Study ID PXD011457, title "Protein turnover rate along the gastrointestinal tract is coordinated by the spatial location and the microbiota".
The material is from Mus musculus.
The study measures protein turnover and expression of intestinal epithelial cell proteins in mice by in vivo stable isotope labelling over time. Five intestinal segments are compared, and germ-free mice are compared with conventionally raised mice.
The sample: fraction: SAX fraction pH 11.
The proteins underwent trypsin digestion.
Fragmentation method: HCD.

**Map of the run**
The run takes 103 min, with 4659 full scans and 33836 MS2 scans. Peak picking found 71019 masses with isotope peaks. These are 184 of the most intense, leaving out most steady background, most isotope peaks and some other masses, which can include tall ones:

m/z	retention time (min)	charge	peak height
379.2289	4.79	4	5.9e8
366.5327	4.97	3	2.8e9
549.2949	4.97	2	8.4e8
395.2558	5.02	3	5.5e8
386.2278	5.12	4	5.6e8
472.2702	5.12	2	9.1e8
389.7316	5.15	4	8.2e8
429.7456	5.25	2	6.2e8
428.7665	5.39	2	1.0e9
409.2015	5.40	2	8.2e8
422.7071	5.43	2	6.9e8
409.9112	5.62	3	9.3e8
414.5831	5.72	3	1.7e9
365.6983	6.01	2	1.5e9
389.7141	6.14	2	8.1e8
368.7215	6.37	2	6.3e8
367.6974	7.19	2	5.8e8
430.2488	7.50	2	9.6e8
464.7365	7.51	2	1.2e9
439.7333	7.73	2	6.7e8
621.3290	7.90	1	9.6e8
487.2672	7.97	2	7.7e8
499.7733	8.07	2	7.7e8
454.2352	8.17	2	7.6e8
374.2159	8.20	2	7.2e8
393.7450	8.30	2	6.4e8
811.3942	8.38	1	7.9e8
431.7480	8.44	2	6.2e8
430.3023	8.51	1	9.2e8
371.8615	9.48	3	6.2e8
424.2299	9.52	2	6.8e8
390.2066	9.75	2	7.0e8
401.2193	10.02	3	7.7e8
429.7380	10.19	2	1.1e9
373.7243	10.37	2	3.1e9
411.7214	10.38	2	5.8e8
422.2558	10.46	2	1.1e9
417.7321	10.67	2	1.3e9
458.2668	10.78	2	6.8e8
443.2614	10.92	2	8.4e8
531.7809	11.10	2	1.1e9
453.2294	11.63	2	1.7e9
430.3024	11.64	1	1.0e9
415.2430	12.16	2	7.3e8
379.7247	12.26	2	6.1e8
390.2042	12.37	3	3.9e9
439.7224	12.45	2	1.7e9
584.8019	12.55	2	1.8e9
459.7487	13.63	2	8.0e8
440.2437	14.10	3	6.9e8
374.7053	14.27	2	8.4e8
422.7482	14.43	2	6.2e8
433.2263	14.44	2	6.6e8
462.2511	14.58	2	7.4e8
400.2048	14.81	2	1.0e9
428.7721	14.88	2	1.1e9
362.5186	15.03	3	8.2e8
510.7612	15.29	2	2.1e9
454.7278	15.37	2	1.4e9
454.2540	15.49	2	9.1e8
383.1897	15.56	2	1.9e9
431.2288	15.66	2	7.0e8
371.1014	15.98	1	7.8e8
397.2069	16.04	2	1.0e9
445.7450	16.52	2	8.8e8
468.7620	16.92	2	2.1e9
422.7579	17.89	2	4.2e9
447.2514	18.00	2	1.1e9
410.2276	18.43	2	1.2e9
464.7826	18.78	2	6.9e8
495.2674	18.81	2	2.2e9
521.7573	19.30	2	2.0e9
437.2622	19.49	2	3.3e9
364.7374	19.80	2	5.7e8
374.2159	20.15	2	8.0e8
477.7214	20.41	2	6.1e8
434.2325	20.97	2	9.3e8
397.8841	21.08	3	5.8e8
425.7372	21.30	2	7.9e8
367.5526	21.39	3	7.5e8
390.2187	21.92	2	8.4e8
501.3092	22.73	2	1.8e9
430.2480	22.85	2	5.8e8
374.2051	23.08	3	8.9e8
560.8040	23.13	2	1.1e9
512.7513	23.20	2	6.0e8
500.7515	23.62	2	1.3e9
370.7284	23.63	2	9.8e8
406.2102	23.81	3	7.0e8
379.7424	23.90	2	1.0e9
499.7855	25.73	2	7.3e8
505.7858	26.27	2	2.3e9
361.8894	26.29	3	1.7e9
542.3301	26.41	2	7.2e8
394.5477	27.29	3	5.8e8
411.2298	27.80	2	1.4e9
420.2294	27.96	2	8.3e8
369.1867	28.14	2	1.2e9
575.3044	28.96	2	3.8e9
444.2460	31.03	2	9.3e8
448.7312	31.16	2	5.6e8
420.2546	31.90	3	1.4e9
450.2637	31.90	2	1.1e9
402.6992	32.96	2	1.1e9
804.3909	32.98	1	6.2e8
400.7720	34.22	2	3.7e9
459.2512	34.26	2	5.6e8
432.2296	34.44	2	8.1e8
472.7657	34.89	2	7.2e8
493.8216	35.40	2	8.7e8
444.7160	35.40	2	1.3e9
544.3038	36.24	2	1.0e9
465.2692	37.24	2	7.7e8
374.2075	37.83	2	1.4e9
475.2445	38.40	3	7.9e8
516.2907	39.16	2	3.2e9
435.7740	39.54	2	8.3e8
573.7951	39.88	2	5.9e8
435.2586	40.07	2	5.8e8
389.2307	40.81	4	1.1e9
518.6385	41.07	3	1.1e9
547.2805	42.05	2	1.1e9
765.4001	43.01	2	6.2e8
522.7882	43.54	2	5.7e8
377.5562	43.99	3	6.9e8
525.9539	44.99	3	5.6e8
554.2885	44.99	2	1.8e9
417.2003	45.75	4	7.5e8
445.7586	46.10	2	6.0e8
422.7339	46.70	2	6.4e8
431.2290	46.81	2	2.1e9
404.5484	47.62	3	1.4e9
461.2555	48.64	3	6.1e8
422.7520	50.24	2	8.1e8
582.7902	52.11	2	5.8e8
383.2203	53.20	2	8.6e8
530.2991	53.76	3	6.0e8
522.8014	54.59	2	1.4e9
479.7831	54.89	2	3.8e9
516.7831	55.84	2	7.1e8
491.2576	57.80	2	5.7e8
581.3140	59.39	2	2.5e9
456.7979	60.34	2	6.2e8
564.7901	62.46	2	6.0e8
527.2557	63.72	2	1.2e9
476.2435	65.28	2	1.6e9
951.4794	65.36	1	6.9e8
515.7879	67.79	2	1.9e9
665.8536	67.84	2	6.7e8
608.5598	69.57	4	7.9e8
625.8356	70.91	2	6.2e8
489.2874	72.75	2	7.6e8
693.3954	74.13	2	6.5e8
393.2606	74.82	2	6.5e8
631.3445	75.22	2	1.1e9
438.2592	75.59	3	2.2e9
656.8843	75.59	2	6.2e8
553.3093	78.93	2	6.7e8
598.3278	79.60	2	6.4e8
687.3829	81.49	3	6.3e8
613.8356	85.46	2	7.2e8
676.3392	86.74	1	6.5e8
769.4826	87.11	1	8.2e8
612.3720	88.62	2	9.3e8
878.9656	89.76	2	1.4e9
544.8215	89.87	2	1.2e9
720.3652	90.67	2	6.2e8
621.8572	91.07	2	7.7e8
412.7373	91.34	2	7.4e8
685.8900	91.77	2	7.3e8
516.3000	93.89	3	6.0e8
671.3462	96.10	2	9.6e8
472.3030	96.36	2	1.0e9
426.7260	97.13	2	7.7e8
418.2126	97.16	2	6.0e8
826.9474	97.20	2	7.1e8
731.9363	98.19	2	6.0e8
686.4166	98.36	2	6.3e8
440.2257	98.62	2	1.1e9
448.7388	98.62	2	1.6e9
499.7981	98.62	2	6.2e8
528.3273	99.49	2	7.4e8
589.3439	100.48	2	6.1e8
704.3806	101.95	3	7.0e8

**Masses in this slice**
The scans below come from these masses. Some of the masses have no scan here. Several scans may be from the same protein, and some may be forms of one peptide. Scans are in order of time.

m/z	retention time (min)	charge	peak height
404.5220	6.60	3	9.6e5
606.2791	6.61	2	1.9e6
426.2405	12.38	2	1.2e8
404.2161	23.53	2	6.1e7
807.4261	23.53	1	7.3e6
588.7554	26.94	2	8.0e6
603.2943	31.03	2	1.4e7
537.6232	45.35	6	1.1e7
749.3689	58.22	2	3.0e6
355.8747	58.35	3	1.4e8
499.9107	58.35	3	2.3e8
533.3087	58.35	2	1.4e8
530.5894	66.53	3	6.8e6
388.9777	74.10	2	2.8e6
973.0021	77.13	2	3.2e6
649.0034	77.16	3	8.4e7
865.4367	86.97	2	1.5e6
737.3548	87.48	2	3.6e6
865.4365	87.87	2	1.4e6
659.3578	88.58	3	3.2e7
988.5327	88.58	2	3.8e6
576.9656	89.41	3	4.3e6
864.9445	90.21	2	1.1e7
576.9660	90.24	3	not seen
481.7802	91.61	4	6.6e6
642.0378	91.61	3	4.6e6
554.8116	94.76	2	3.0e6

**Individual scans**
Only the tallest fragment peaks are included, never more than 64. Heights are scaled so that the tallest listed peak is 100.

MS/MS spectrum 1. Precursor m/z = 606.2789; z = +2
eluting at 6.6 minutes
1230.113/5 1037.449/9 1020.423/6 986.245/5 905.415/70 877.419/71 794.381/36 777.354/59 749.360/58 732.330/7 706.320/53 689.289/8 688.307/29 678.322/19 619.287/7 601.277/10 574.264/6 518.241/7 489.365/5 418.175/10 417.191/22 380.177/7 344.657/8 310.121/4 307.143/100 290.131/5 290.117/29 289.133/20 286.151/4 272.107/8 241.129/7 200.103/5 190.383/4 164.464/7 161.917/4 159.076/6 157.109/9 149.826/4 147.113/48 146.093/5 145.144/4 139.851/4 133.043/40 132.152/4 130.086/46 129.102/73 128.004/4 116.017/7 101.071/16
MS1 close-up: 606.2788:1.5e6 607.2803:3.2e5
Ion assignments: 101.071 [imm. Q], 129.102 [y1-H2O], 130.086 [y1-NH3], 133.043 [imm. C(cam)], 147.113 [y1], 159.076 [internal-SA], 200.103 [internal-AQ], 286.151 [b2], 289.133 [y2-H2O], 290.117 [y2-NH3], 307.143 [y2], 344.657 [b6-H2O²⁺], 380.177 [b7-H2O²⁺], 417.191 [b3], 418.175 [y3-NH3], 518.241 [b4], 601.277 [b5-H2O], 619.287 [b5], 678.322 [a6], 688.307 [b6-H2O], 689.289 [b6-NH3], 706.320 [b6], 749.360 [a7], 777.354 [b7], 877.419 [a8], 905.415 [b8], 1037.449 [y9-H2O]
Call: REMTTSAQC[+57.0215]K [secure, 99%]
From: Pericentriolar material 1 protein (Pcm1, Q9R0L6)

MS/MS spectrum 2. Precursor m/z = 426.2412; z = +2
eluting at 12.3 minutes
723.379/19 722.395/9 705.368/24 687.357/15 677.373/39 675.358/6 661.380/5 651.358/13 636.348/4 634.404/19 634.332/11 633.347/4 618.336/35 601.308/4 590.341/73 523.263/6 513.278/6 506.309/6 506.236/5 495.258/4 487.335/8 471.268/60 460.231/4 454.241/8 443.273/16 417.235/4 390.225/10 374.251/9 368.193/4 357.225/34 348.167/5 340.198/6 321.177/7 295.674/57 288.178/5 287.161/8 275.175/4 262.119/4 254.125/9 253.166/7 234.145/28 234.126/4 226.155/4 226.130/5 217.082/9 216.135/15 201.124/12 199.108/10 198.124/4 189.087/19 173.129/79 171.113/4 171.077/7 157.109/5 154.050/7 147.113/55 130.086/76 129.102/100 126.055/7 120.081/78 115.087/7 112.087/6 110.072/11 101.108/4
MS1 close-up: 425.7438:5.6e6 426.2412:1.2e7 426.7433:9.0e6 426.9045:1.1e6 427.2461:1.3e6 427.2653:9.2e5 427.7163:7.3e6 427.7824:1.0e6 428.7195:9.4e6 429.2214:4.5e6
Ion assignments: 101.108 [imm. K], 112.087 [imm. R-NH3], 120.081 [imm. F], 129.102 [y1-H2O], 130.086 [y1-NH3], 147.113 [y1], 173.129 [a2], 201.124 [b2], 216.135 [y2-H2O], 234.126 [internal-NF-CO], 234.145 [y2], 262.119 [internal-NF], 340.198 [b3-NH3], 357.225 [b3], 417.235 [precursor-H2O²⁺], 443.273 [a4], 454.241 [b4-NH3], 471.268 [b4], 495.258 [y4], 590.341 [a5], 601.308 [b5-NH3], 618.336 [b5], 633.347 [y5-H2O], 634.332 [y5-NH3], 651.358 [y5], 677.373 [a6], 687.357 [b6-H2O], 705.368 [b6]
Call: SLRNFSK [secure, 99%]
From: unspecific monooxygenase (Cyp2c65, Q148B1)

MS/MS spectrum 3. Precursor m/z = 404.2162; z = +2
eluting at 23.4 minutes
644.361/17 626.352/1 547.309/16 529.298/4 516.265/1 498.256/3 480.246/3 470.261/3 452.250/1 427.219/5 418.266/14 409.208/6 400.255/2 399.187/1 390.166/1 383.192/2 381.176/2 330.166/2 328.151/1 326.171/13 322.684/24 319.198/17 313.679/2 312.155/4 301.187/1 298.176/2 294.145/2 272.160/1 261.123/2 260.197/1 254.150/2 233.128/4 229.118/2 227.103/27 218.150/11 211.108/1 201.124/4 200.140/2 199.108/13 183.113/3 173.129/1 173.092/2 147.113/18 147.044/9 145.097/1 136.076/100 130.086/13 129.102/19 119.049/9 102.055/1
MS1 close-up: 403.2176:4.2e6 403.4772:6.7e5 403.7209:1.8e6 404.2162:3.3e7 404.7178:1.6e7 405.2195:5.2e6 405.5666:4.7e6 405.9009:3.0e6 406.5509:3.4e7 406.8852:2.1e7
Ion assignments: 102.055 [imm. E], 129.102 [y1-H2O], 130.086 [y1-NH3], 136.076 [imm. Y], 145.097 [internal-TA-CO], 147.113 [y1], 173.092 [internal-TA], 199.108 [internal-PE-CO], 200.140 [y2-H2O], 201.124 [y2-NH3], 211.108 [internal-EV-H2O], 218.150 [y2], 227.103 [internal-PE], 229.118 [internal-EV], 233.128 [a2], 254.150 [internal-VTA-H2O], 261.123 [b2], 272.160 [internal-VTA], 301.187 [y3-H2O], 312.155 [internal-EVT-H2O], 313.679 [y6-H2O²⁺], 319.198 [y3], 322.684 [y6²⁺], 326.171 [internal-PEV], 330.166 [internal-EVT], 390.166 [b3], 400.255 [y4-H2O], 418.266 [y4], 427.219 [internal-PEVT], 498.256 [internal-PEVTA], 529.298 [y5-H2O], 547.309 [y5], 626.352 [y6-H2O], 644.361 [y6]
Call: YPEVTAK [secure, 99%]
From: unspecific monooxygenase (Cyp2c65, Q148B1)

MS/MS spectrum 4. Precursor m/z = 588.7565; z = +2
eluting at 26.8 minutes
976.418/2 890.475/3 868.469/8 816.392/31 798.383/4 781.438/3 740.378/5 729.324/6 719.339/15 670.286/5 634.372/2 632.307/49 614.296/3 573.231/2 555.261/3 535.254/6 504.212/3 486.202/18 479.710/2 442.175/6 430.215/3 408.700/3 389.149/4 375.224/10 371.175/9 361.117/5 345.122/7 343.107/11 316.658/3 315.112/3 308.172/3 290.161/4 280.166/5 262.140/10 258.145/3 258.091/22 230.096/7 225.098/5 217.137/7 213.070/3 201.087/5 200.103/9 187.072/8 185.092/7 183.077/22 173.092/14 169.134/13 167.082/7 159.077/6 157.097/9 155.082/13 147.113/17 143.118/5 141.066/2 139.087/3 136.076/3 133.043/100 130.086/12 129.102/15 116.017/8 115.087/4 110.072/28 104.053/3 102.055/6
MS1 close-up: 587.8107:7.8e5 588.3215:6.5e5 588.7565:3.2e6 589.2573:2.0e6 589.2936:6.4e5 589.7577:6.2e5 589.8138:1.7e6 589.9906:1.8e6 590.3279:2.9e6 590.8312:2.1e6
Ion assignments: 102.055 [a1], 129.102 [y1-H2O], 130.086 [y1-NH3], 133.043 [imm. C(cam)], 147.113 [y1], 173.092 [a2], 183.077 [b2-H2O], 201.087 [b2], 262.140 [y2], 316.658 [y5²⁺], 343.107 [b3-H2O], 345.122 [internal-C[+57.0215]PS], 361.117 [b3], 371.175 [internal-PC[+57.0215]L], 375.224 [y3], 389.149 [internal-C[+57.0215]LD], 408.700 [y7²⁺], 442.175 [internal-C[+57.0215]PSP], 479.710 [y8-H2O²⁺], 486.202 [internal-PC[+57.0215]LD], 535.254 [y4], 555.261 [internal-PSPC[+57.0215]L], 614.296 [y5-H2O], 632.307 [y5], 670.286 [internal-PSPC[+57.0215]LD], 719.339 [y6], 798.383 [y7-H2O], 816.392 [y7], 976.418 [y8]
Call: EAC[+57.0215]PSPC[+57.0215]LDK [secure, 99%]
From: FERM, ARHGEF and pleckstrin domain-containing protein 2 (Farp2, Q91VS8)

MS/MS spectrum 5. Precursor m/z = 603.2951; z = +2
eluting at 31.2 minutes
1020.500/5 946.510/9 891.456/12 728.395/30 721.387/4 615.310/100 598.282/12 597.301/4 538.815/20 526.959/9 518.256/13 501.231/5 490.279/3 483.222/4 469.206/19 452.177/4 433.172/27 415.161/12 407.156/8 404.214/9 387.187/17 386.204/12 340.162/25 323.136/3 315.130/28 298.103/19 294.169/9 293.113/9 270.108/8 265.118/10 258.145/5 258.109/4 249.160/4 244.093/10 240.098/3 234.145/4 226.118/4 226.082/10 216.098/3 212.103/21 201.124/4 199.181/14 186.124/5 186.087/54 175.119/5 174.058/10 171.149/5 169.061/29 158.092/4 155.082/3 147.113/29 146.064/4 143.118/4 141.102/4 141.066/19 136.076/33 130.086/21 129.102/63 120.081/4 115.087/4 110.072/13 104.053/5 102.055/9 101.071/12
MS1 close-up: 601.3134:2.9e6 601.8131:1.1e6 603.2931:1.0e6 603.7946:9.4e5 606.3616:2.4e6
Ion assignments: 101.071 [imm. Q], 102.055 [imm. E], 129.102 [y1-H2O], 130.086 [y1-NH3], 136.076 [imm. Y], 147.113 [y1], 158.092 [a2], 169.061 [b2-NH3], 186.087 [b2], 212.103 [internal-PN], 216.098 [internal-NE-CO], 226.082 [internal-NE-H2O], 240.098 [internal-QE-H2O], 244.093 [internal-NE], 258.109 [internal-QE], 258.145 [y2-H2O], 265.118 [internal-EY-CO], 293.113 [internal-EY], 298.103 [b3-NH3], 315.130 [b3], 340.162 [internal-PNQ], 386.204 [y3-H2O], 387.187 [y3-NH3], 404.214 [y3], 407.156 [internal-NEY], 469.206 [internal-PNQE], 501.231 [y4-NH3], 518.256 [y4], 597.301 [y5-H2O], 598.282 [y5-NH3], 615.310 [y5], 728.395 [y6], 891.456 [y7], 1020.500 [y8]
Call: ANEYLPNQEK [secure, 99%]
From: FERM, ARHGEF and pleckstrin domain-containing protein 2 (Farp2, Q91VS8)

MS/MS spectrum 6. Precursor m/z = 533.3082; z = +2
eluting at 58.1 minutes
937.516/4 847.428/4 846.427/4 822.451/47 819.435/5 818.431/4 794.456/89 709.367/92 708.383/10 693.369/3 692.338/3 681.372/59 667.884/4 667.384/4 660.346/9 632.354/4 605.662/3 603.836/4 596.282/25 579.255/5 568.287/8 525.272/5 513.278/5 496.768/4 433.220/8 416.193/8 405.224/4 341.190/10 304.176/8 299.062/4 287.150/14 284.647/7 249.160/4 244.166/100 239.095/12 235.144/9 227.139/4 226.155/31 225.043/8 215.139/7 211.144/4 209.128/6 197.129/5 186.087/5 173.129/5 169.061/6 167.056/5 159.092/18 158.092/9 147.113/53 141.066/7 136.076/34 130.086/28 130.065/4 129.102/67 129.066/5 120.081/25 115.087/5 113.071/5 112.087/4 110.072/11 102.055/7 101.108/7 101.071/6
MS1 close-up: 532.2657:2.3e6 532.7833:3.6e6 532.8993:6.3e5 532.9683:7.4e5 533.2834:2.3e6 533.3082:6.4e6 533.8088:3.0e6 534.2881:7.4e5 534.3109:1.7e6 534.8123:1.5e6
Ion assignments: 101.108 [imm. K], 102.055 [imm. E], 112.087 [imm. R-NH3], 120.081 [imm. F], 129.102 [y1-H2O], 130.086 [y1-NH3], 136.076 [imm. Y], 147.113 [y1], 211.144 [internal-IP], 226.155 [y2-H2O], 227.139 [y2-NH3], 244.166 [y2], 287.150 [b2-NH3], 304.176 [b2], 405.224 [a3], 416.193 [b3-NH3], 433.220 [b3], 568.287 [a4], 579.255 [b4-NH3], 596.282 [b4], 681.372 [a5], 692.338 [b5-NH3], 709.367 [b5], 794.456 [a6], 822.451 [b6]
Call: FREYLIPK [secure, 99%]
From: unspecific monooxygenase (Cyp2c65, Q148B1)

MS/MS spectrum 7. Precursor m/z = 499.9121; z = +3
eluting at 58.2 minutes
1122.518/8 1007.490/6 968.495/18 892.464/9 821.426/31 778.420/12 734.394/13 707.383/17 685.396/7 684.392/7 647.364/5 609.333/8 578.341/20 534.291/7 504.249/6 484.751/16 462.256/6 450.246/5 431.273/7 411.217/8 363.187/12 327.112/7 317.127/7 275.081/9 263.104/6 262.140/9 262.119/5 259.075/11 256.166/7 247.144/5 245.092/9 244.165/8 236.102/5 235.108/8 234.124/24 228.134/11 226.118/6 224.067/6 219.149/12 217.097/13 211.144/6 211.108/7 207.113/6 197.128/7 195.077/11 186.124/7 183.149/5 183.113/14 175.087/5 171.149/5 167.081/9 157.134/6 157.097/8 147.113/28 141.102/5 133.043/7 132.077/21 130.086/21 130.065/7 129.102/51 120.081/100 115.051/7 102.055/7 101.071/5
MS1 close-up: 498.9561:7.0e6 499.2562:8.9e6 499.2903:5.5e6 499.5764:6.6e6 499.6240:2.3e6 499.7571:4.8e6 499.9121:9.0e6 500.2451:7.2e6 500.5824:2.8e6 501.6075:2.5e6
Ion assignments: 120.081 [imm. F], 129.102 [y1-H2O], 130.086 [y1-NH3], 133.043 [imm. C(cam)], 147.113 [y1], 256.166 [internal-GVV], 275.081 [b2], 317.127 [internal-C[+57.0215]GV], 411.217 [y7²⁺], 484.751 [y8²⁺], 647.364 [y5], 734.394 [y6], 821.426 [y7], 968.495 [y8]
Call: NC[+57.0215]GVVFSSGRTWK [secure, 99%]
From: unspecific monooxygenase (Cyp2c65, Q148B1)
Apparently also in the isolation window: INFDDNAEFRQK (3+, m/z 499.58): 228.134 [b2], 431.273 [y3], 578.341 [y4], 707.383 [y5], 778.420 [y6], 892.464 [y7], 1007.490 [y8], 1122.518 [y9]

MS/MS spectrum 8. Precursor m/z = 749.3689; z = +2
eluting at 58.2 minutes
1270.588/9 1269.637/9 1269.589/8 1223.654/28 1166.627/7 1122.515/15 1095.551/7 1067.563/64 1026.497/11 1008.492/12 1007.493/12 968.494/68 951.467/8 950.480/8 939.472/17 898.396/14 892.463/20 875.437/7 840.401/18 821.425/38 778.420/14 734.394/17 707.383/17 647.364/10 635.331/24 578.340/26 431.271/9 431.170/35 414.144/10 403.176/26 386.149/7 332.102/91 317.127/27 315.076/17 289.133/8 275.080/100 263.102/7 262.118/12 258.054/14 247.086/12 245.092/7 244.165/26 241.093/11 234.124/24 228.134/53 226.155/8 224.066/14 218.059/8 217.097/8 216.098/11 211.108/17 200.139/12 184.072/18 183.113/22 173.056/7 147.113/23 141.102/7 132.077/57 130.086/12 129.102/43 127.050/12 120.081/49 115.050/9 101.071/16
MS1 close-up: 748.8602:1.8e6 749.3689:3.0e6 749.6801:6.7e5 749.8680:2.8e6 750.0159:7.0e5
Same neutral mass as scan 7, in a different charge state and at about the same time. Shared peaks include scan 7's b2, y1, y5, y6, y7 and y8.
Ion assignments: 120.081 [imm. F], 129.102 [y1-H2O], 130.086 [y1-NH3], 147.113 [y1], 218.059 [internal-C[+57.0215]G], 247.086 [a2], 258.054 [b2-NH3], 275.080 [b2], 315.076 [b3-NH3], 317.127 [internal-C[+57.0215]GV], 332.102 [b3], 403.176 [a4], 414.144 [b4-NH3], 431.170 [b4], 647.364 [y5], 734.394 [y6], 821.425 [y7], 950.480 [y8-H2O], 951.467 [y8-NH3], 968.494 [y8], 1067.563 [y9], 1166.627 [y10], 1223.654 [y11]
Call: NC[+57.0215]GVVFSSGRTWK [secure, 99%]
From: unspecific monooxygenase (Cyp2c65, Q148B1)
Apparently also in the isolation window: INFDDNAEFRQK (2+, m/z 748.86): 228.134 [b2], 431.271 [y3], 578.340 [y4], 707.383 [y5], 778.420 [y6], 892.463 [y7], 1007.493 [y8], 1122.515 [y9], 1269.589 [y10]

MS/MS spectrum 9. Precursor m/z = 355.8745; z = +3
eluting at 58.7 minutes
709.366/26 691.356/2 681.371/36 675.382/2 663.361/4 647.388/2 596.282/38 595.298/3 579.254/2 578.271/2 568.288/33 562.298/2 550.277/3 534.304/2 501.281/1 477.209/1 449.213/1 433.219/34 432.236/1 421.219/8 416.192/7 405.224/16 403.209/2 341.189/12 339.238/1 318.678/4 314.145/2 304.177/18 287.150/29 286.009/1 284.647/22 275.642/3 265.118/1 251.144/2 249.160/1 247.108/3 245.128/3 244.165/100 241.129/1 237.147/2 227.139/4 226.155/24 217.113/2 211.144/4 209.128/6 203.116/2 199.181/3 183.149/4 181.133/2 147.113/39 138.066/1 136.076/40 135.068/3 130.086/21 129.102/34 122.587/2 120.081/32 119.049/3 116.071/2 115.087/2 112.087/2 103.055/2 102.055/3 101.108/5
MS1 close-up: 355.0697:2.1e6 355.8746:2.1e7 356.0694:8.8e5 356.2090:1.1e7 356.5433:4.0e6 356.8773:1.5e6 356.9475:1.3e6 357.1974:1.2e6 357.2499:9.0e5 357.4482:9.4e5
Same neutral mass as scan 6, in a different charge state. Recurring here: scan 6's b2, b3, b4, b5, y1 and y2.
Ion assignments: 101.108 [imm. K], 102.055 [imm. E], 112.087 [imm. R-NH3], 120.081 [imm. F], 122.587 [y2²⁺], 129.102 [y1-H2O], 130.086 [y1-NH3], 136.076 [imm. Y], 147.113 [y1], 183.149 [internal-IP-CO], 211.144 [internal-IP], 217.113 [b3²⁺], 226.155 [y2-H2O], 227.139 [y2-NH3], 244.165 [y2], 287.150 [b2-NH3], 304.177 [b2], 339.238 [y3-H2O], 405.224 [a3], 416.192 [b3-NH3], 433.219 [b3], 449.213 [internal-REY], 562.298 [internal-REYL], 568.288 [a4], 578.271 [b4-H2O], 579.254 [b4-NH3], 596.282 [b4], 681.371 [a5], 691.356 [b5-H2O], 709.366 [b5]
Call: FREYLIPK [secure, 99%]
From: unspecific monooxygenase (Cyp2c65, Q148B1)

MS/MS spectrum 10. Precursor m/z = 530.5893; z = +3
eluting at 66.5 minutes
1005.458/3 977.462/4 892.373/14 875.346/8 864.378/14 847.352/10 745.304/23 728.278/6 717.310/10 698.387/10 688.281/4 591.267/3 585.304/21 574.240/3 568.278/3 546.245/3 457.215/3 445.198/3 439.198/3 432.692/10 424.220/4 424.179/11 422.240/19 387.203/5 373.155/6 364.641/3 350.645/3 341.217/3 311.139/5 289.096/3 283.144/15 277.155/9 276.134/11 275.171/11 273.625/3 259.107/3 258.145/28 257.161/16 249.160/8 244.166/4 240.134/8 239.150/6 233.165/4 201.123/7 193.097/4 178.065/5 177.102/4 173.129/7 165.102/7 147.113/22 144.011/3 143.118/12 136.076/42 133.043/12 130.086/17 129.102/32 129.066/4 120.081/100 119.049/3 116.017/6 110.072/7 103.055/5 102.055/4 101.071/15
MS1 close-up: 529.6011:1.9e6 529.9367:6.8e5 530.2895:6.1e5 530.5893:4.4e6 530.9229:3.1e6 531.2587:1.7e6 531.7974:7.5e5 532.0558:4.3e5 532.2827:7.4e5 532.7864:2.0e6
Ion assignments: 101.071 [imm. Q], 102.055 [imm. E], 120.081 [imm. F], 129.102 [y1-H2O], 130.086 [y1-NH3], 133.043 [a1], 136.076 [imm. Y], 147.113 [y1], 249.160 [internal-IY-CO], 257.161 [y2-H2O], 258.145 [y2-NH3], 275.171 [y2], 276.134 [internal-FQ], 277.155 [internal-IY], 283.144 [internal-YF-CO], 289.096 [b2], 311.139 [internal-YF], 364.641 [b6-NH3²⁺], 373.155 [b6²⁺], 422.240 [y3], 424.220 [internal-FIY], 439.198 [internal-YFQ], 445.198 [b3], 457.215 [internal-RENG], 546.245 [a4], 568.278 [y4-NH3], 574.240 [b4], 585.304 [y4], 688.281 [b5], 698.387 [y5], 717.310 [a6], 728.278 [b6-NH3], 745.304 [b6], 864.378 [a7], 875.346 [b7-NH3], 892.373 [b7], 977.462 [a8], 1005.458 [b8]
Call: C[+57.0215]QRENGFIYFQK [secure, 99%]
From: BRO1 domain-containing protein BROX (Brox, Q8K2Q7)

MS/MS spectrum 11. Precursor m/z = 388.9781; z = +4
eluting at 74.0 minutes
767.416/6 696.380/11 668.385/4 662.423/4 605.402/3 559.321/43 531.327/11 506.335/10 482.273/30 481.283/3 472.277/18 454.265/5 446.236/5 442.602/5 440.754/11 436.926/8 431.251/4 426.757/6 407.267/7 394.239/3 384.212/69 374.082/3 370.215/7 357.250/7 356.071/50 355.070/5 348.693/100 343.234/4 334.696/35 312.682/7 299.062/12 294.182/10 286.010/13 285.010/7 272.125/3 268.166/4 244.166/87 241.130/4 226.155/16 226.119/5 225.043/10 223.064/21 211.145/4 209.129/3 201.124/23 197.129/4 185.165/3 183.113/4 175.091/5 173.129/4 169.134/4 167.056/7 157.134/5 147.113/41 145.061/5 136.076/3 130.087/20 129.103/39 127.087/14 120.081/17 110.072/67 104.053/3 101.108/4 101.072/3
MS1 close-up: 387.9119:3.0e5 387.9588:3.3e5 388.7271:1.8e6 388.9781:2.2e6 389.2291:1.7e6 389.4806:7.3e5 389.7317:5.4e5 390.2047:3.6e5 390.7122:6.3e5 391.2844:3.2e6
Ion assignments: 101.108 [imm. K], 110.072 [imm. H], 129.103 [y1-H2O], 130.087 [y1-NH3], 147.113 [y1], 173.129 [internal-SL-CO], 183.113 [internal-SL-H2O], 201.124 [internal-SL], 211.145 [internal-LP], 226.155 [y2-H2O], 241.130 [b2-NH3], 244.166 [y2], 348.693 [b6²⁺], 357.250 [y3], 384.212 [b7²⁺], 440.754 [b8²⁺], 446.236 [b4], 454.265 [y4-H2O], 472.277 [y4], 482.273 [b9-H2O²⁺], 531.327 [a5], 559.321 [b5], 668.385 [a6], 696.380 [b6], 767.416 [b7]
Call: TRTSLHALTVDLPK selected as M+1 [secure, 99%]
From: FERM, ARHGEF and pleckstrin domain-containing protein 2 (Farp2, Q91VS8)

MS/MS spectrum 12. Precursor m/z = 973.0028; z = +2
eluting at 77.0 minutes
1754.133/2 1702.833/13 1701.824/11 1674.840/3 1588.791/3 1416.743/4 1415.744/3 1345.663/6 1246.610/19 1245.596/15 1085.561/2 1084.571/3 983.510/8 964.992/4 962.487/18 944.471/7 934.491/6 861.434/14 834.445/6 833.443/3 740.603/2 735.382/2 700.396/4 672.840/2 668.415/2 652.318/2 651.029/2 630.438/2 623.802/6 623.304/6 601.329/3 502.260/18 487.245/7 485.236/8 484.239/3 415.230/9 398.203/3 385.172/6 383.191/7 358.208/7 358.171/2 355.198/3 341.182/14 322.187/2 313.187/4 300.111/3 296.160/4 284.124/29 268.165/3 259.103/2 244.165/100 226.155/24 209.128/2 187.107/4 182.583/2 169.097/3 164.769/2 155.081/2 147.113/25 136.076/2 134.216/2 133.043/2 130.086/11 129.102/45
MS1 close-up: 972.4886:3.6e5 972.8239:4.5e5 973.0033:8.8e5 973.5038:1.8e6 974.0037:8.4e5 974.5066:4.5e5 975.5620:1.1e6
Ion assignments: 129.102 [y1-H2O], 130.086 [y1-NH3], 133.043 [imm. C(cam)], 147.113 [y1], 169.097 [internal-PA], 187.107 [internal-VS], 226.155 [y2-H2O], 244.165 [y2], 259.103 [internal-SGN], 284.124 [internal-PAD], 341.182 [y3-NH3], 358.171 [internal-VSGN], 358.208 [y3], 383.191 [internal-PADV], 385.172 [internal-TPAD], 398.203 [y4-NH3], 415.230 [y4], 485.236 [y5-NH3], 487.245 [b4], 502.260 [y5], 601.329 [y6], 623.304 [b11²⁺], 623.802 [b11²⁺+i], 672.840 [b12²⁺], 700.396 [y7], 833.443 [a7], 861.434 [b7], 934.491 [a8], 944.471 [b8-H2O], 962.487 [b8], 983.510 [y10], 1245.596 [b11], 1246.610 [b11+i], 1701.824 [b16], 1702.833 [b16+i]
Call: LGC[+57.0215]RQFVTPADVVSGNPK [secure, 99%]
From: Plastin-1 (Pls1, Q3V0K9) (or a close relative)

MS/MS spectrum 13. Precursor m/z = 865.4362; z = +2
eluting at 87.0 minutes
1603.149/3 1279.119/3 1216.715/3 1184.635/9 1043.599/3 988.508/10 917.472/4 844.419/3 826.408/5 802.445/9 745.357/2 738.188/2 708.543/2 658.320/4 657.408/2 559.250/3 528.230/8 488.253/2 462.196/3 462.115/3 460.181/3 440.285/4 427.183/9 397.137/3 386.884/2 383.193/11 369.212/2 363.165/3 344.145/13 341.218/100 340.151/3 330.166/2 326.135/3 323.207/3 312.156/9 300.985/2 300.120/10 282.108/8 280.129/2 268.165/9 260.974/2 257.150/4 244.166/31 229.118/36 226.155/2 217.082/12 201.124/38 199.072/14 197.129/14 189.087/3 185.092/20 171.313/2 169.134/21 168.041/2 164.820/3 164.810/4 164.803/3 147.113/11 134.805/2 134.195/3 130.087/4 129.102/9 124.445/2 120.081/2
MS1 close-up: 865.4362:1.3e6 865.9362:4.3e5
Ion assignments: 120.081 [imm. F], 129.102 [y1-H2O], 130.087 [y1-NH3], 147.113 [y1], 169.134 [internal-PV-CO], 189.087 [internal-DT-CO], 197.129 [internal-PV], 199.072 [internal-DT-H2O], 201.124 [a2], 217.082 [internal-DT], 226.155 [y2-H2O], 229.118 [b2], 244.166 [y2], 268.165 [internal-PVA], 312.156 [internal-LDT-H2O], 323.207 [y3-H2O], 326.135 [b3-H2O], 330.166 [internal-LDT], 341.218 [y3], 344.145 [b3], 363.165 [internal-GFAS], 369.212 [internal-TPVA], 383.193 [internal-PVAN[+0.9840]], 427.183 [b4-H2O], 440.285 [y4], 528.230 [b5-H2O], 802.445 [y8], 917.472 [y9], 988.508 [y10], 1184.635 [y12]
Call: DLDTTPVAN[+0.9840]GFASVPPK [secure, 99%]
From: unspecific monooxygenase (Cyp2c65, Q148B1)

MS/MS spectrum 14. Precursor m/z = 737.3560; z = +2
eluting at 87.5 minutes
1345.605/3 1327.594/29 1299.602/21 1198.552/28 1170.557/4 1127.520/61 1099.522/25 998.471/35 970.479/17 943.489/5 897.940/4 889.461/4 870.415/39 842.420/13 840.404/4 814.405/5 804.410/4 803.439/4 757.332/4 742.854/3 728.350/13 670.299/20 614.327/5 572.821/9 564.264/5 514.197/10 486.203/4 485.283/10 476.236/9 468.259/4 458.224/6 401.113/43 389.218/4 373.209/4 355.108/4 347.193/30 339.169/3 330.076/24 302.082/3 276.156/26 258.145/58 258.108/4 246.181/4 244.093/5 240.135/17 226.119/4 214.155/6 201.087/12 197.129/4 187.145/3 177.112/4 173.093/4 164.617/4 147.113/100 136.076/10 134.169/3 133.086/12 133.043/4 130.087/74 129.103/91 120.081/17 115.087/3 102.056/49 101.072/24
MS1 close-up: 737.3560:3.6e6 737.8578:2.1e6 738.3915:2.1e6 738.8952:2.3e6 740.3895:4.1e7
Ion assignments: 101.072 [imm. Q], 102.056 [imm. E], 129.103 [y1-H2O], 130.087 [y1-NH3], 147.113 [y1], 173.093 [internal-EA-CO], 201.087 [internal-EA], 258.108 [internal-QE], 258.145 [y2-H2O], 276.156 [y2], 302.082 [a3], 330.076 [b3], 347.193 [y3], 401.113 [b4], 458.224 [y4-H2O], 476.236 [y4], 485.283 [internal-RSLQ], 486.203 [a5], 514.197 [b5], 564.264 [b10²⁺], 572.821 [y10²⁺], 670.299 [b6], 728.350 [precursor-H2O²⁺], 757.332 [b7], 804.410 [y7], 842.420 [a8], 870.415 [b8], 943.489 [y8-NH3], 970.479 [a9], 998.471 [b9], 1099.522 [a10], 1127.520 [b10], 1170.557 [a11], 1198.552 [b11], 1299.602 [a12], 1327.594 [b12]
Call: C[+39.9949]GEAIRSLQEAEK [favoured, 70%]
From: BRO1 domain-containing protein BROX (Brox, Q8K2Q7), if the peptide is right

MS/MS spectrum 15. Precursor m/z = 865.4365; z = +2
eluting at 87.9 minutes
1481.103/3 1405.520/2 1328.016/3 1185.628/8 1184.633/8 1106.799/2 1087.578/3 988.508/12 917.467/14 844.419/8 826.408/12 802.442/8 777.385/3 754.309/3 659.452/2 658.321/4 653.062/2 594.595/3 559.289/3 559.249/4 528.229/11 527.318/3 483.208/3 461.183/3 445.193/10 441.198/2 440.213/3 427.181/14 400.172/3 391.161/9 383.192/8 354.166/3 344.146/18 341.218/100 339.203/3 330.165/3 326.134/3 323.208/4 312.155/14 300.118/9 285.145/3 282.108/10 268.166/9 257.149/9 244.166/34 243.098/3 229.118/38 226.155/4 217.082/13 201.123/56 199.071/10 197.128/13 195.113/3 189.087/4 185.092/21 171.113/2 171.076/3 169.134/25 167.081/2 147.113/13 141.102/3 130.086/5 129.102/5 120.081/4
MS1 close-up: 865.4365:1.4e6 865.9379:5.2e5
Same precursor as scan 13. The peaks in common include scan 13's b3, y1, y2, y3, y8, y9, y10 and y12.
Ion assignments: 120.081 [imm. F], 129.102 [y1-H2O], 130.086 [y1-NH3], 147.113 [y1], 169.134 [internal-PV-CO], 171.113 [internal-VA], 189.087 [internal-DT-CO], 195.113 [internal-PP], 197.128 [internal-PV], 199.071 [internal-DT-H2O], 201.123 [a2], 217.082 [internal-DT], 226.155 [y2-H2O], 229.118 [b2], 244.166 [y2], 268.166 [internal-PVA], 312.155 [internal-LDT-H2O], 323.208 [y3-H2O], 326.134 [b3-H2O], 330.165 [internal-LDT], 341.218 [y3], 344.146 [b3], 383.192 [internal-PVAN[+0.9840]], 391.161 [internal-AN[+0.9840]GF], 427.181 [b4-H2O], 440.213 [internal-PVAN[+0.9840]G], 445.193 [b4], 527.318 [y5], 528.229 [b5-H2O], 802.442 [y8], 917.467 [y9], 988.508 [y10], 1087.578 [y11], 1184.633 [y12], 1185.628 [y12+i]
Call: DLDTTPVAN[+0.9840]GFASVPPK [secure, 99%]
From: unspecific monooxygenase (Cyp2c65, Q148B1)

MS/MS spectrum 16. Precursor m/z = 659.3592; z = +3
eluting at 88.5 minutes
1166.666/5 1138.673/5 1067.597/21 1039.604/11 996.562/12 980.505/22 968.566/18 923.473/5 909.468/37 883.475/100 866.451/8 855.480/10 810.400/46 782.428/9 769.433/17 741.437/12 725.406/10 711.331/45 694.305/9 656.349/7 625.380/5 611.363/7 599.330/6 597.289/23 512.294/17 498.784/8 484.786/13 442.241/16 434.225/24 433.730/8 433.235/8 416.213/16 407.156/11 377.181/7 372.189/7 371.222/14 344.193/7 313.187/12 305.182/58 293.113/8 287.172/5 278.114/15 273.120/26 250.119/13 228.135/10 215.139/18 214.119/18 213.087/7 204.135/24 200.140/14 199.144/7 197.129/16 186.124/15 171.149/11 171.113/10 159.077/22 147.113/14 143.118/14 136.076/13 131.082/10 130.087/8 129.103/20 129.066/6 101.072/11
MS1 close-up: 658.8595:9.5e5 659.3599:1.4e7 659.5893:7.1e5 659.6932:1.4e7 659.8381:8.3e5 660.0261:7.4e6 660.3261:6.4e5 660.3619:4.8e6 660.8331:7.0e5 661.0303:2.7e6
Ion assignments: 129.103 [y1-H2O], 130.087 [y1-NH3], 131.082 [a2], 136.076 [imm. Y], 143.118 [internal-VA-CO], 147.113 [y1], 159.077 [b2], 171.113 [internal-VA], 171.149 [internal-VV-CO], 186.124 [y2-H2O], 199.144 [internal-VV], 200.140 [internal-IN-CO], 204.135 [y2], 214.119 [internal-NV], 228.135 [internal-IN], 250.119 [internal-NY-CO], 273.120 [b3], 278.114 [internal-NY], 287.172 [y3-H2O], 293.113 [internal-YE], 305.182 [y3], 313.187 [internal-VVN], 344.193 [a4], 372.189 [b4], 377.181 [internal-VNY], 407.156 [internal-NYE], 416.213 [y4-H2O], 433.235 [b9-H2O²⁺], 433.730 [b9-NH3²⁺], 434.225 [y4], 442.241 [b9²⁺], 498.784 [b10²⁺], 597.289 [y5], 599.330 [b6], 656.349 [b7], 694.305 [y6-NH3], 711.331 [y6], 741.437 [a8], 769.433 [b8], 810.400 [y7], 855.480 [a9], 866.451 [b9-NH3], 883.475 [b9], 909.468 [y8], 968.566 [a10], 980.505 [y9], 996.562 [b10], 1039.604 [a11], 1067.597 [b11], 1138.673 [a12], 1166.666 [b12]
Call: TGNVARGINIAVVNYETGK [secure, 99%]
From: Protein FAM3B (Fam3b, Q9D309)

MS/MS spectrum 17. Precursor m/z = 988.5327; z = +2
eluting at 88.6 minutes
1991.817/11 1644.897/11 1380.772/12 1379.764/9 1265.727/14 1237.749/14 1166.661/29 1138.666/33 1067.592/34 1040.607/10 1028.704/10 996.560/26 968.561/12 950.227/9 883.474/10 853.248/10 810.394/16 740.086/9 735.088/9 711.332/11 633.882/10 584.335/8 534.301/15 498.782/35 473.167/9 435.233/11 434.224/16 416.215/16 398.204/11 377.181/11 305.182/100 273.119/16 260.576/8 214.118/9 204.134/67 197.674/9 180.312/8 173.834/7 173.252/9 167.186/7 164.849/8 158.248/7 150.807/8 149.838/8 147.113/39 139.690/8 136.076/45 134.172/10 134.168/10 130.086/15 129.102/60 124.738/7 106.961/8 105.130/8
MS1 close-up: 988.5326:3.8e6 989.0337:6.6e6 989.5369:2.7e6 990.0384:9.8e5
The same neutral mass as scan 16, in a different charge state and at about the same time. The peaks in common include that scan's b11, b12, y1, y2, y3, y4, y6 and y7.
Ion assignments: 129.102 [y1-H2O], 130.086 [y1-NH3], 136.076 [imm. Y], 147.113 [y1], 204.134 [y2], 214.118 [internal-NV], 273.119 [b3], 305.182 [y3], 377.181 [internal-VNY], 416.215 [y4-H2O], 434.224 [y4], 498.782 [b10²⁺], 534.301 [b11²⁺], 711.332 [y6], 810.394 [y7], 883.474 [b9], 968.561 [a10], 996.560 [b10], 1067.592 [b11], 1138.666 [a12], 1166.661 [b12], 1265.727 [b13], 1379.764 [b14], 1380.772 [b14+i]
Call: TGNVARGINIAVVNYETGK [secure, 99%]
From: Protein FAM3B (Fam3b, Q9D309)

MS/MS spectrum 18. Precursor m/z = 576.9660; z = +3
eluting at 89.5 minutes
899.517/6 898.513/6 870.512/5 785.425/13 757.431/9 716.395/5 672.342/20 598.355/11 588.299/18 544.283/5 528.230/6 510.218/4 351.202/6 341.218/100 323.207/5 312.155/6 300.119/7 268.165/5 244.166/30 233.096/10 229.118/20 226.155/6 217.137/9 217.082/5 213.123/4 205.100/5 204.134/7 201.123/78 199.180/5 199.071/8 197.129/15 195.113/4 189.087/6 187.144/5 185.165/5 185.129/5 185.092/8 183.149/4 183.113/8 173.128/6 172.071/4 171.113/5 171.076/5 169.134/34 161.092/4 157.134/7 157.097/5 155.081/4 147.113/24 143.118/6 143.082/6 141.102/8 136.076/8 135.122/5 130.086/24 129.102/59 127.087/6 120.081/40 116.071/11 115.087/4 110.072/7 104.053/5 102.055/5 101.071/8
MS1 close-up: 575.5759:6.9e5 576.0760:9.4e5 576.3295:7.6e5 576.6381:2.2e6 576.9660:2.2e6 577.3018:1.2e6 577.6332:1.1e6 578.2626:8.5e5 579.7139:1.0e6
Relative to scan 13, this peptide measures about 0.98 Da lighter. Recurring here: that scan's b2, y1, y2 and y3.
Ion assignments: 120.081 [imm. F], 129.102 [y1-H2O], 130.086 [y1-NH3], 147.113 [y1], 169.134 [internal-PV-CO], 171.113 [y3²⁺], 172.071 [internal-NG], 189.087 [internal-DT-CO], 195.113 [internal-PP], 197.129 [internal-PV], 199.071 [internal-DT-H2O], 201.123 [a2], 217.082 [internal-DT], 226.155 [y2-H2O], 229.118 [b2], 244.166 [y2], 268.165 [internal-PVA], 323.207 [y3-H2O], 341.218 [y3], 528.230 [b5-H2O], 598.355 [y6], 785.425 [y8-NH3]
Call: DLDTTPVANGFASVPPK [probable, 90%]
From: unspecific monooxygenase (Cyp2c65, Q148B1)

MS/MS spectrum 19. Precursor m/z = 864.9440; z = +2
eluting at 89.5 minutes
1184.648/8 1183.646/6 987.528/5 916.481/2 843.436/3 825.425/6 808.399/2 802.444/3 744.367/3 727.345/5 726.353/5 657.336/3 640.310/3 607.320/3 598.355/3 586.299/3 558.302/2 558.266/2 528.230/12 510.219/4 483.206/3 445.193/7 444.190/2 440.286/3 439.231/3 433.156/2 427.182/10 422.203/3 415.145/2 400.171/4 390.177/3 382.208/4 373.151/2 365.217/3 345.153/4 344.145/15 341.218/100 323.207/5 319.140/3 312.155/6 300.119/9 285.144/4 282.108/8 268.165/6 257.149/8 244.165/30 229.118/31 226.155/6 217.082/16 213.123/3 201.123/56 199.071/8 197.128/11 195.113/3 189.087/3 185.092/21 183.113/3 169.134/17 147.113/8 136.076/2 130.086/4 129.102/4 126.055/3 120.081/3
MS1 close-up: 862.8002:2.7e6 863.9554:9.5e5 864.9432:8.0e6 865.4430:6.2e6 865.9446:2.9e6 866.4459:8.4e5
Same neutral mass as scan 18, at another charge and at about the same time. Recurring here: that scan's b2, y1, y2, y3 and y6.
Ion assignments: 120.081 [imm. F], 129.102 [y1-H2O], 130.086 [y1-NH3], 147.113 [y1], 169.134 [internal-PV-CO], 189.087 [internal-DT-CO], 195.113 [internal-PP], 197.128 [internal-PV], 199.071 [internal-DT-H2O], 201.123 [a2], 217.082 [internal-DT], 226.155 [y2-H2O], 229.118 [b2], 244.165 [y2], 268.165 [internal-PVA], 319.140 [internal-NGF], 323.207 [y3-H2O], 341.218 [y3], 344.145 [b3], 382.208 [internal-PVAN], 390.177 [internal-ANGF], 427.182 [b4-H2O], 439.231 [internal-PVANG], 440.286 [y4], 445.193 [b4], 528.230 [b5-H2O], 586.299 [internal-PVANGF], 598.355 [y6], 802.444 [y8], 916.481 [y9], 987.528 [y10], 1183.646 [y12], 1184.648 [y12+i]
Call: DLDTTPVANGFASVPPK [secure, 99%]
From: unspecific monooxygenase (Cyp2c65, Q148B1)

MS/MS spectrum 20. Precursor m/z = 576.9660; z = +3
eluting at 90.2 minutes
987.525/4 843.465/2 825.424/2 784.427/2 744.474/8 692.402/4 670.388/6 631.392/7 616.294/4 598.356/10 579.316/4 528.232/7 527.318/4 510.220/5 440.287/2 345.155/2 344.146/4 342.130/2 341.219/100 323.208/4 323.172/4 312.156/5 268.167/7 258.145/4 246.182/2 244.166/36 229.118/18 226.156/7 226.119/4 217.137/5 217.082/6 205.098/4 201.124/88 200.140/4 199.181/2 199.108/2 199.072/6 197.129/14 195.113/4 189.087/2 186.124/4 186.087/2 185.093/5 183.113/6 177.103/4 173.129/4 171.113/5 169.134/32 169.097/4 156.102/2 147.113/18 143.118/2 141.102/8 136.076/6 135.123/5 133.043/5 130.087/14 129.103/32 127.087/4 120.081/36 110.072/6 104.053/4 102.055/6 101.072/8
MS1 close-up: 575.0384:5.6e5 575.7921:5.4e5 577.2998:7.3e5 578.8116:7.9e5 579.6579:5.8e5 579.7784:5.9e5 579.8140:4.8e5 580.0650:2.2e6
The same precursor as scan 18. Recurring here: scan 18's b2, y1, y2, y3, y3²⁺ and y6.
Ion assignments: 120.081 [imm. F], 129.103 [y1-H2O], 130.087 [y1-NH3], 147.113 [y1], 169.134 [internal-PV-CO], 171.113 [y3²⁺], 177.103 [internal-GF-CO], 186.087 [internal-AN], 189.087 [internal-DT-CO], 195.113 [internal-PP], 197.129 [internal-PV], 199.072 [internal-DT-H2O], 199.108 [internal-TP], 201.124 [a2], 205.098 [internal-GF], 217.082 [internal-DT], 226.156 [y2-H2O], 229.118 [b2], 244.166 [y2], 258.145 [internal-ASV], 268.167 [internal-PVA], 323.208 [y3-H2O], 341.219 [y3], 344.146 [b3], 440.287 [y4], 527.318 [y5], 528.232 [b5-H2O], 598.356 [y6], 987.525 [y10]
Call: DLDTTPVANGFASVPPK [secure, 99%]
From: unspecific monooxygenase (Cyp2c65, Q148B1)

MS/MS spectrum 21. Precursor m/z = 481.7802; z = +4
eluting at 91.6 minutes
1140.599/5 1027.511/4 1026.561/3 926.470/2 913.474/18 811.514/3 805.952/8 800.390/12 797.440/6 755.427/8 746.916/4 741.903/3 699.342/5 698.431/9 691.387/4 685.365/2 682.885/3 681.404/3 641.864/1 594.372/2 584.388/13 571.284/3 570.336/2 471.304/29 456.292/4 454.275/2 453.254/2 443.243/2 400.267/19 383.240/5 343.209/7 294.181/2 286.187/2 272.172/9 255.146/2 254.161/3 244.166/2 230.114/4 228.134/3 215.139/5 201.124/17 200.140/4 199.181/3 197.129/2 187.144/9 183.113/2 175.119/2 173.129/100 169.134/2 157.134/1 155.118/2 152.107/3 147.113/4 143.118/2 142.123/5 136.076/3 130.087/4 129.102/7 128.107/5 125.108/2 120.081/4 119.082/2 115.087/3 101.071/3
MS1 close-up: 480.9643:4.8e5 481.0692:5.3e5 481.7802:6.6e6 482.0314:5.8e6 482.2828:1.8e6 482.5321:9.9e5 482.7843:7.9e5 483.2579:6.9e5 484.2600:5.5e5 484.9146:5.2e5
Ion assignments: 101.071 [imm. Q], 129.102 [y1-H2O], 130.087 [y1-NH3], 147.113 [y1], 173.129 [a2], 183.113 [b2-H2O], 187.144 [internal-LT-CO], 197.129 [internal-LT-H2O], 200.140 [internal-QV-CO], 201.124 [b2], 215.139 [internal-LT], 228.134 [internal-QV], 230.114 [internal-TQ], 254.161 [internal-PR], 286.187 [y2-NH3], 383.240 [y3-NH3], 400.267 [y3], 454.275 [y4-NH3], 471.304 [y4], 584.388 [y5], 641.864 [y11²⁺], 681.404 [y6-NH3], 682.885 [y12-NH3²⁺], 698.431 [y6], 746.916 [y13-NH3²⁺], 755.427 [y13²⁺], 797.440 [y14-NH3²⁺], 805.952 [y14²⁺], 811.514 [y7]
Call: SLLTQVRAEDLNIAPRK [secure, 99%]
From: 2-aminoethanethiol dioxygenase (Ado, Q6PDY2)

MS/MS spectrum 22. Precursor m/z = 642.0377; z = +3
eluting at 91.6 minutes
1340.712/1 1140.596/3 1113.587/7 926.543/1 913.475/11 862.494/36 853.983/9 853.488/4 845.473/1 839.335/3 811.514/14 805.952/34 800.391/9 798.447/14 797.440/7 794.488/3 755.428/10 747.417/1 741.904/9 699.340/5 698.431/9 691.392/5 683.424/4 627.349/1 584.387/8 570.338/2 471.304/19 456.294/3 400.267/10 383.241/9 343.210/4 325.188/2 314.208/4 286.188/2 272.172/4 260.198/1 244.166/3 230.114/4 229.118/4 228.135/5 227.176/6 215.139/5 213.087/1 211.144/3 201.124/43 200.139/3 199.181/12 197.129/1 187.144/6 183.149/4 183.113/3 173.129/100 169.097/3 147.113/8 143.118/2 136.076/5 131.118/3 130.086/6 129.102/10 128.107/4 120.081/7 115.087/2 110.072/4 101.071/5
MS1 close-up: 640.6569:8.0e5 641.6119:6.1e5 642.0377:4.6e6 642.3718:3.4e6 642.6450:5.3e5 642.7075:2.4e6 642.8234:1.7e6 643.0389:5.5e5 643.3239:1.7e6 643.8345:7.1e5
The same neutral mass as scan 21, at another charge and at about the same time. The peaks in common include that scan's y1, y3, y4, y5, y6, y7, y13²⁺ and y14²⁺.
Ion assignments: 101.071 [imm. Q], 129.102 [y1-H2O], 130.086 [y1-NH3], 147.113 [y1], 169.097 [internal-AP], 173.129 [a2], 183.113 [b2-H2O], 187.144 [internal-LT-CO], 197.129 [internal-LT-H2O], 199.181 [internal-LL-CO], 200.139 [internal-QV-CO], 201.124 [b2], 215.139 [internal-LT], 227.176 [internal-LL], 228.135 [internal-QV], 229.118 [internal-DL], 230.114 [internal-TQ], 286.188 [y2-NH3], 314.208 [b3], 383.241 [y3-NH3], 400.267 [y3], 471.304 [y4], 584.387 [y5], 698.431 [y6], 755.428 [y13²⁺], 794.488 [y7-NH3], 797.440 [y14-NH3²⁺], 805.952 [y14²⁺], 811.514 [y7], 853.488 [y15-H2O²⁺], 853.983 [y15-NH3²⁺], 862.494 [y15²⁺], 926.543 [y8], 1113.587 [b10], 1340.712 [b12]
Call: SLLTQVRAEDLNIAPRK [secure, 99%]
From: 2-aminoethanethiol dioxygenase (Ado, Q6PDY2)

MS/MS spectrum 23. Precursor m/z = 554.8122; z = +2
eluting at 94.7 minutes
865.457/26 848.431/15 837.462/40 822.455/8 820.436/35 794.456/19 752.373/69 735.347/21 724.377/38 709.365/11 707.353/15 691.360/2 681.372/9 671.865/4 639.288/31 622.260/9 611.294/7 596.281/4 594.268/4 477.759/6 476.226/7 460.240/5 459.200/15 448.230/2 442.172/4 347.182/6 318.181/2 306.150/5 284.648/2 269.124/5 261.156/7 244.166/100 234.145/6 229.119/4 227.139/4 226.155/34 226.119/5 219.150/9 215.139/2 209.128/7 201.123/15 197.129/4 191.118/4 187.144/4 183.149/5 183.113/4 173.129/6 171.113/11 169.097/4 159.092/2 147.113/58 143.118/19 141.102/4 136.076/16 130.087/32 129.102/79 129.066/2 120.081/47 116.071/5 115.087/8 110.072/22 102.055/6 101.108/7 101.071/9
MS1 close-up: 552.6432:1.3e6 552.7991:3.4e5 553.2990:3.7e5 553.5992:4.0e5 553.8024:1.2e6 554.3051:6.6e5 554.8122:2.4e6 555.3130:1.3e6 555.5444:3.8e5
Relative to scan 6, this peptide measures about 43.01 Da heavier. Shared peaks include scan 6's y1 and y2. Shifted by that mass: scan 6's b2 to 347.182, b3 to 476.226, b4 to 639.288, b5 to 752.373, b6 to 865.457.
Ion assignments: 101.108 [imm. K], 102.055 [imm. E], 120.081 [imm. F], 129.102 [y1-H2O], 130.087 [y1-NH3], 136.076 [imm. Y], 147.113 [y1], 226.155 [y2-H2O], 227.139 [y2-NH3], 244.166 [y2], 347.182 [b2], 448.230 [a3], 459.200 [b3-NH3], 476.226 [b3], 611.294 [a4], 622.260 [b4-NH3], 639.288 [b4], 724.377 [a5], 735.347 [b5-NH3], 752.373 [b5], 837.462 [a6], 848.431 [b6-NH3], 865.457 [b6]
Call: [+43.0058]-FREYLIPK [probable, 85%]
From: unspecific monooxygenase (Cyp2c65, Q148B1)

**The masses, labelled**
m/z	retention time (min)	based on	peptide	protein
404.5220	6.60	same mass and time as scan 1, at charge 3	REMTTSAQC[+57.0215]K	Pcm1
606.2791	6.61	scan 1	REMTTSAQC[+57.0215]K	Pcm1
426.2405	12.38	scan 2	SLRNFSK	Cyp2c65
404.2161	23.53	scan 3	YPEVTAK	Cyp2c65
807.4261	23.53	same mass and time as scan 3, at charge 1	YPEVTAK	Cyp2c65
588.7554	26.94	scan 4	EAC[+57.0215]PSPC[+57.0215]LDK	Farp2
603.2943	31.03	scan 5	ANEYLPNQEK	Farp2
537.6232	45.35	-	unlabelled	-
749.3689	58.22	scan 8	NC[+57.0215]GVVFSSGRTWK	Cyp2c65
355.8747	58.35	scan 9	FREYLIPK	Cyp2c65
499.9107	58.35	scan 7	NC[+57.0215]GVVFSSGRTWK	Cyp2c65
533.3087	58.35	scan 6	FREYLIPK	Cyp2c65
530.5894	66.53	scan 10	C[+57.0215]QRENGFIYFQK	Brox
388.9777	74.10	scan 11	TRTSLHALTVDLPK selected as M+1	Farp2
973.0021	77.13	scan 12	LGC[+57.0215]RQFVTPADVVSGNPK	Pls1 (or a close relative)
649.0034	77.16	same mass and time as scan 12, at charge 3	LGC[+57.0215]RQFVTPADVVSGNPK	Pls1 (or a close relative)
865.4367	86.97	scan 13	DLDTTPVAN[+0.9840]GFASVPPK	Cyp2c65
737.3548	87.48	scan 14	C[+39.9949]GEAIRSLQEAEK (uncertain)	Brox, if the peptide is right
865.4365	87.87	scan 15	DLDTTPVAN[+0.9840]GFASVPPK	Cyp2c65
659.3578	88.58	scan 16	TGNVARGINIAVVNYETGK	Fam3b
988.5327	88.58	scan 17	TGNVARGINIAVVNYETGK	Fam3b
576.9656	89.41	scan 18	DLDTTPVANGFASVPPK	Cyp2c65
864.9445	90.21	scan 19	DLDTTPVANGFASVPPK	Cyp2c65
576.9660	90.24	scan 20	DLDTTPVANGFASVPPK	Cyp2c65
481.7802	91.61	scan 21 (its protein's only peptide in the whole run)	SLLTQVRAEDLNIAPRK	Ado (rests on one peptide)
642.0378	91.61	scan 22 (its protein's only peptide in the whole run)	SLLTQVRAEDLNIAPRK	Ado (rests on one peptide)
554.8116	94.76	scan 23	[+43.0058]-FREYLIPK	Cyp2c65

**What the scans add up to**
- Scans 2, 3, 6, 7, 8, 9, 13, 15, 18, 19, 20 and 23: 5 peptides of unspecific monooxygenase (Cyp2c65, Q148B1). These scans cover residues 53-59, 109-121, 316-322, 376-383 and 466-482 of its 490 residues.
- Scans 4, 5 and 11: 3 peptides of FERM, ARHGEF and pleckstrin domain-containing protein 2 (Farp2, Q91VS8). These scans cover residues 186-195, 372-385 and 1054-1063 of its 1065 residues.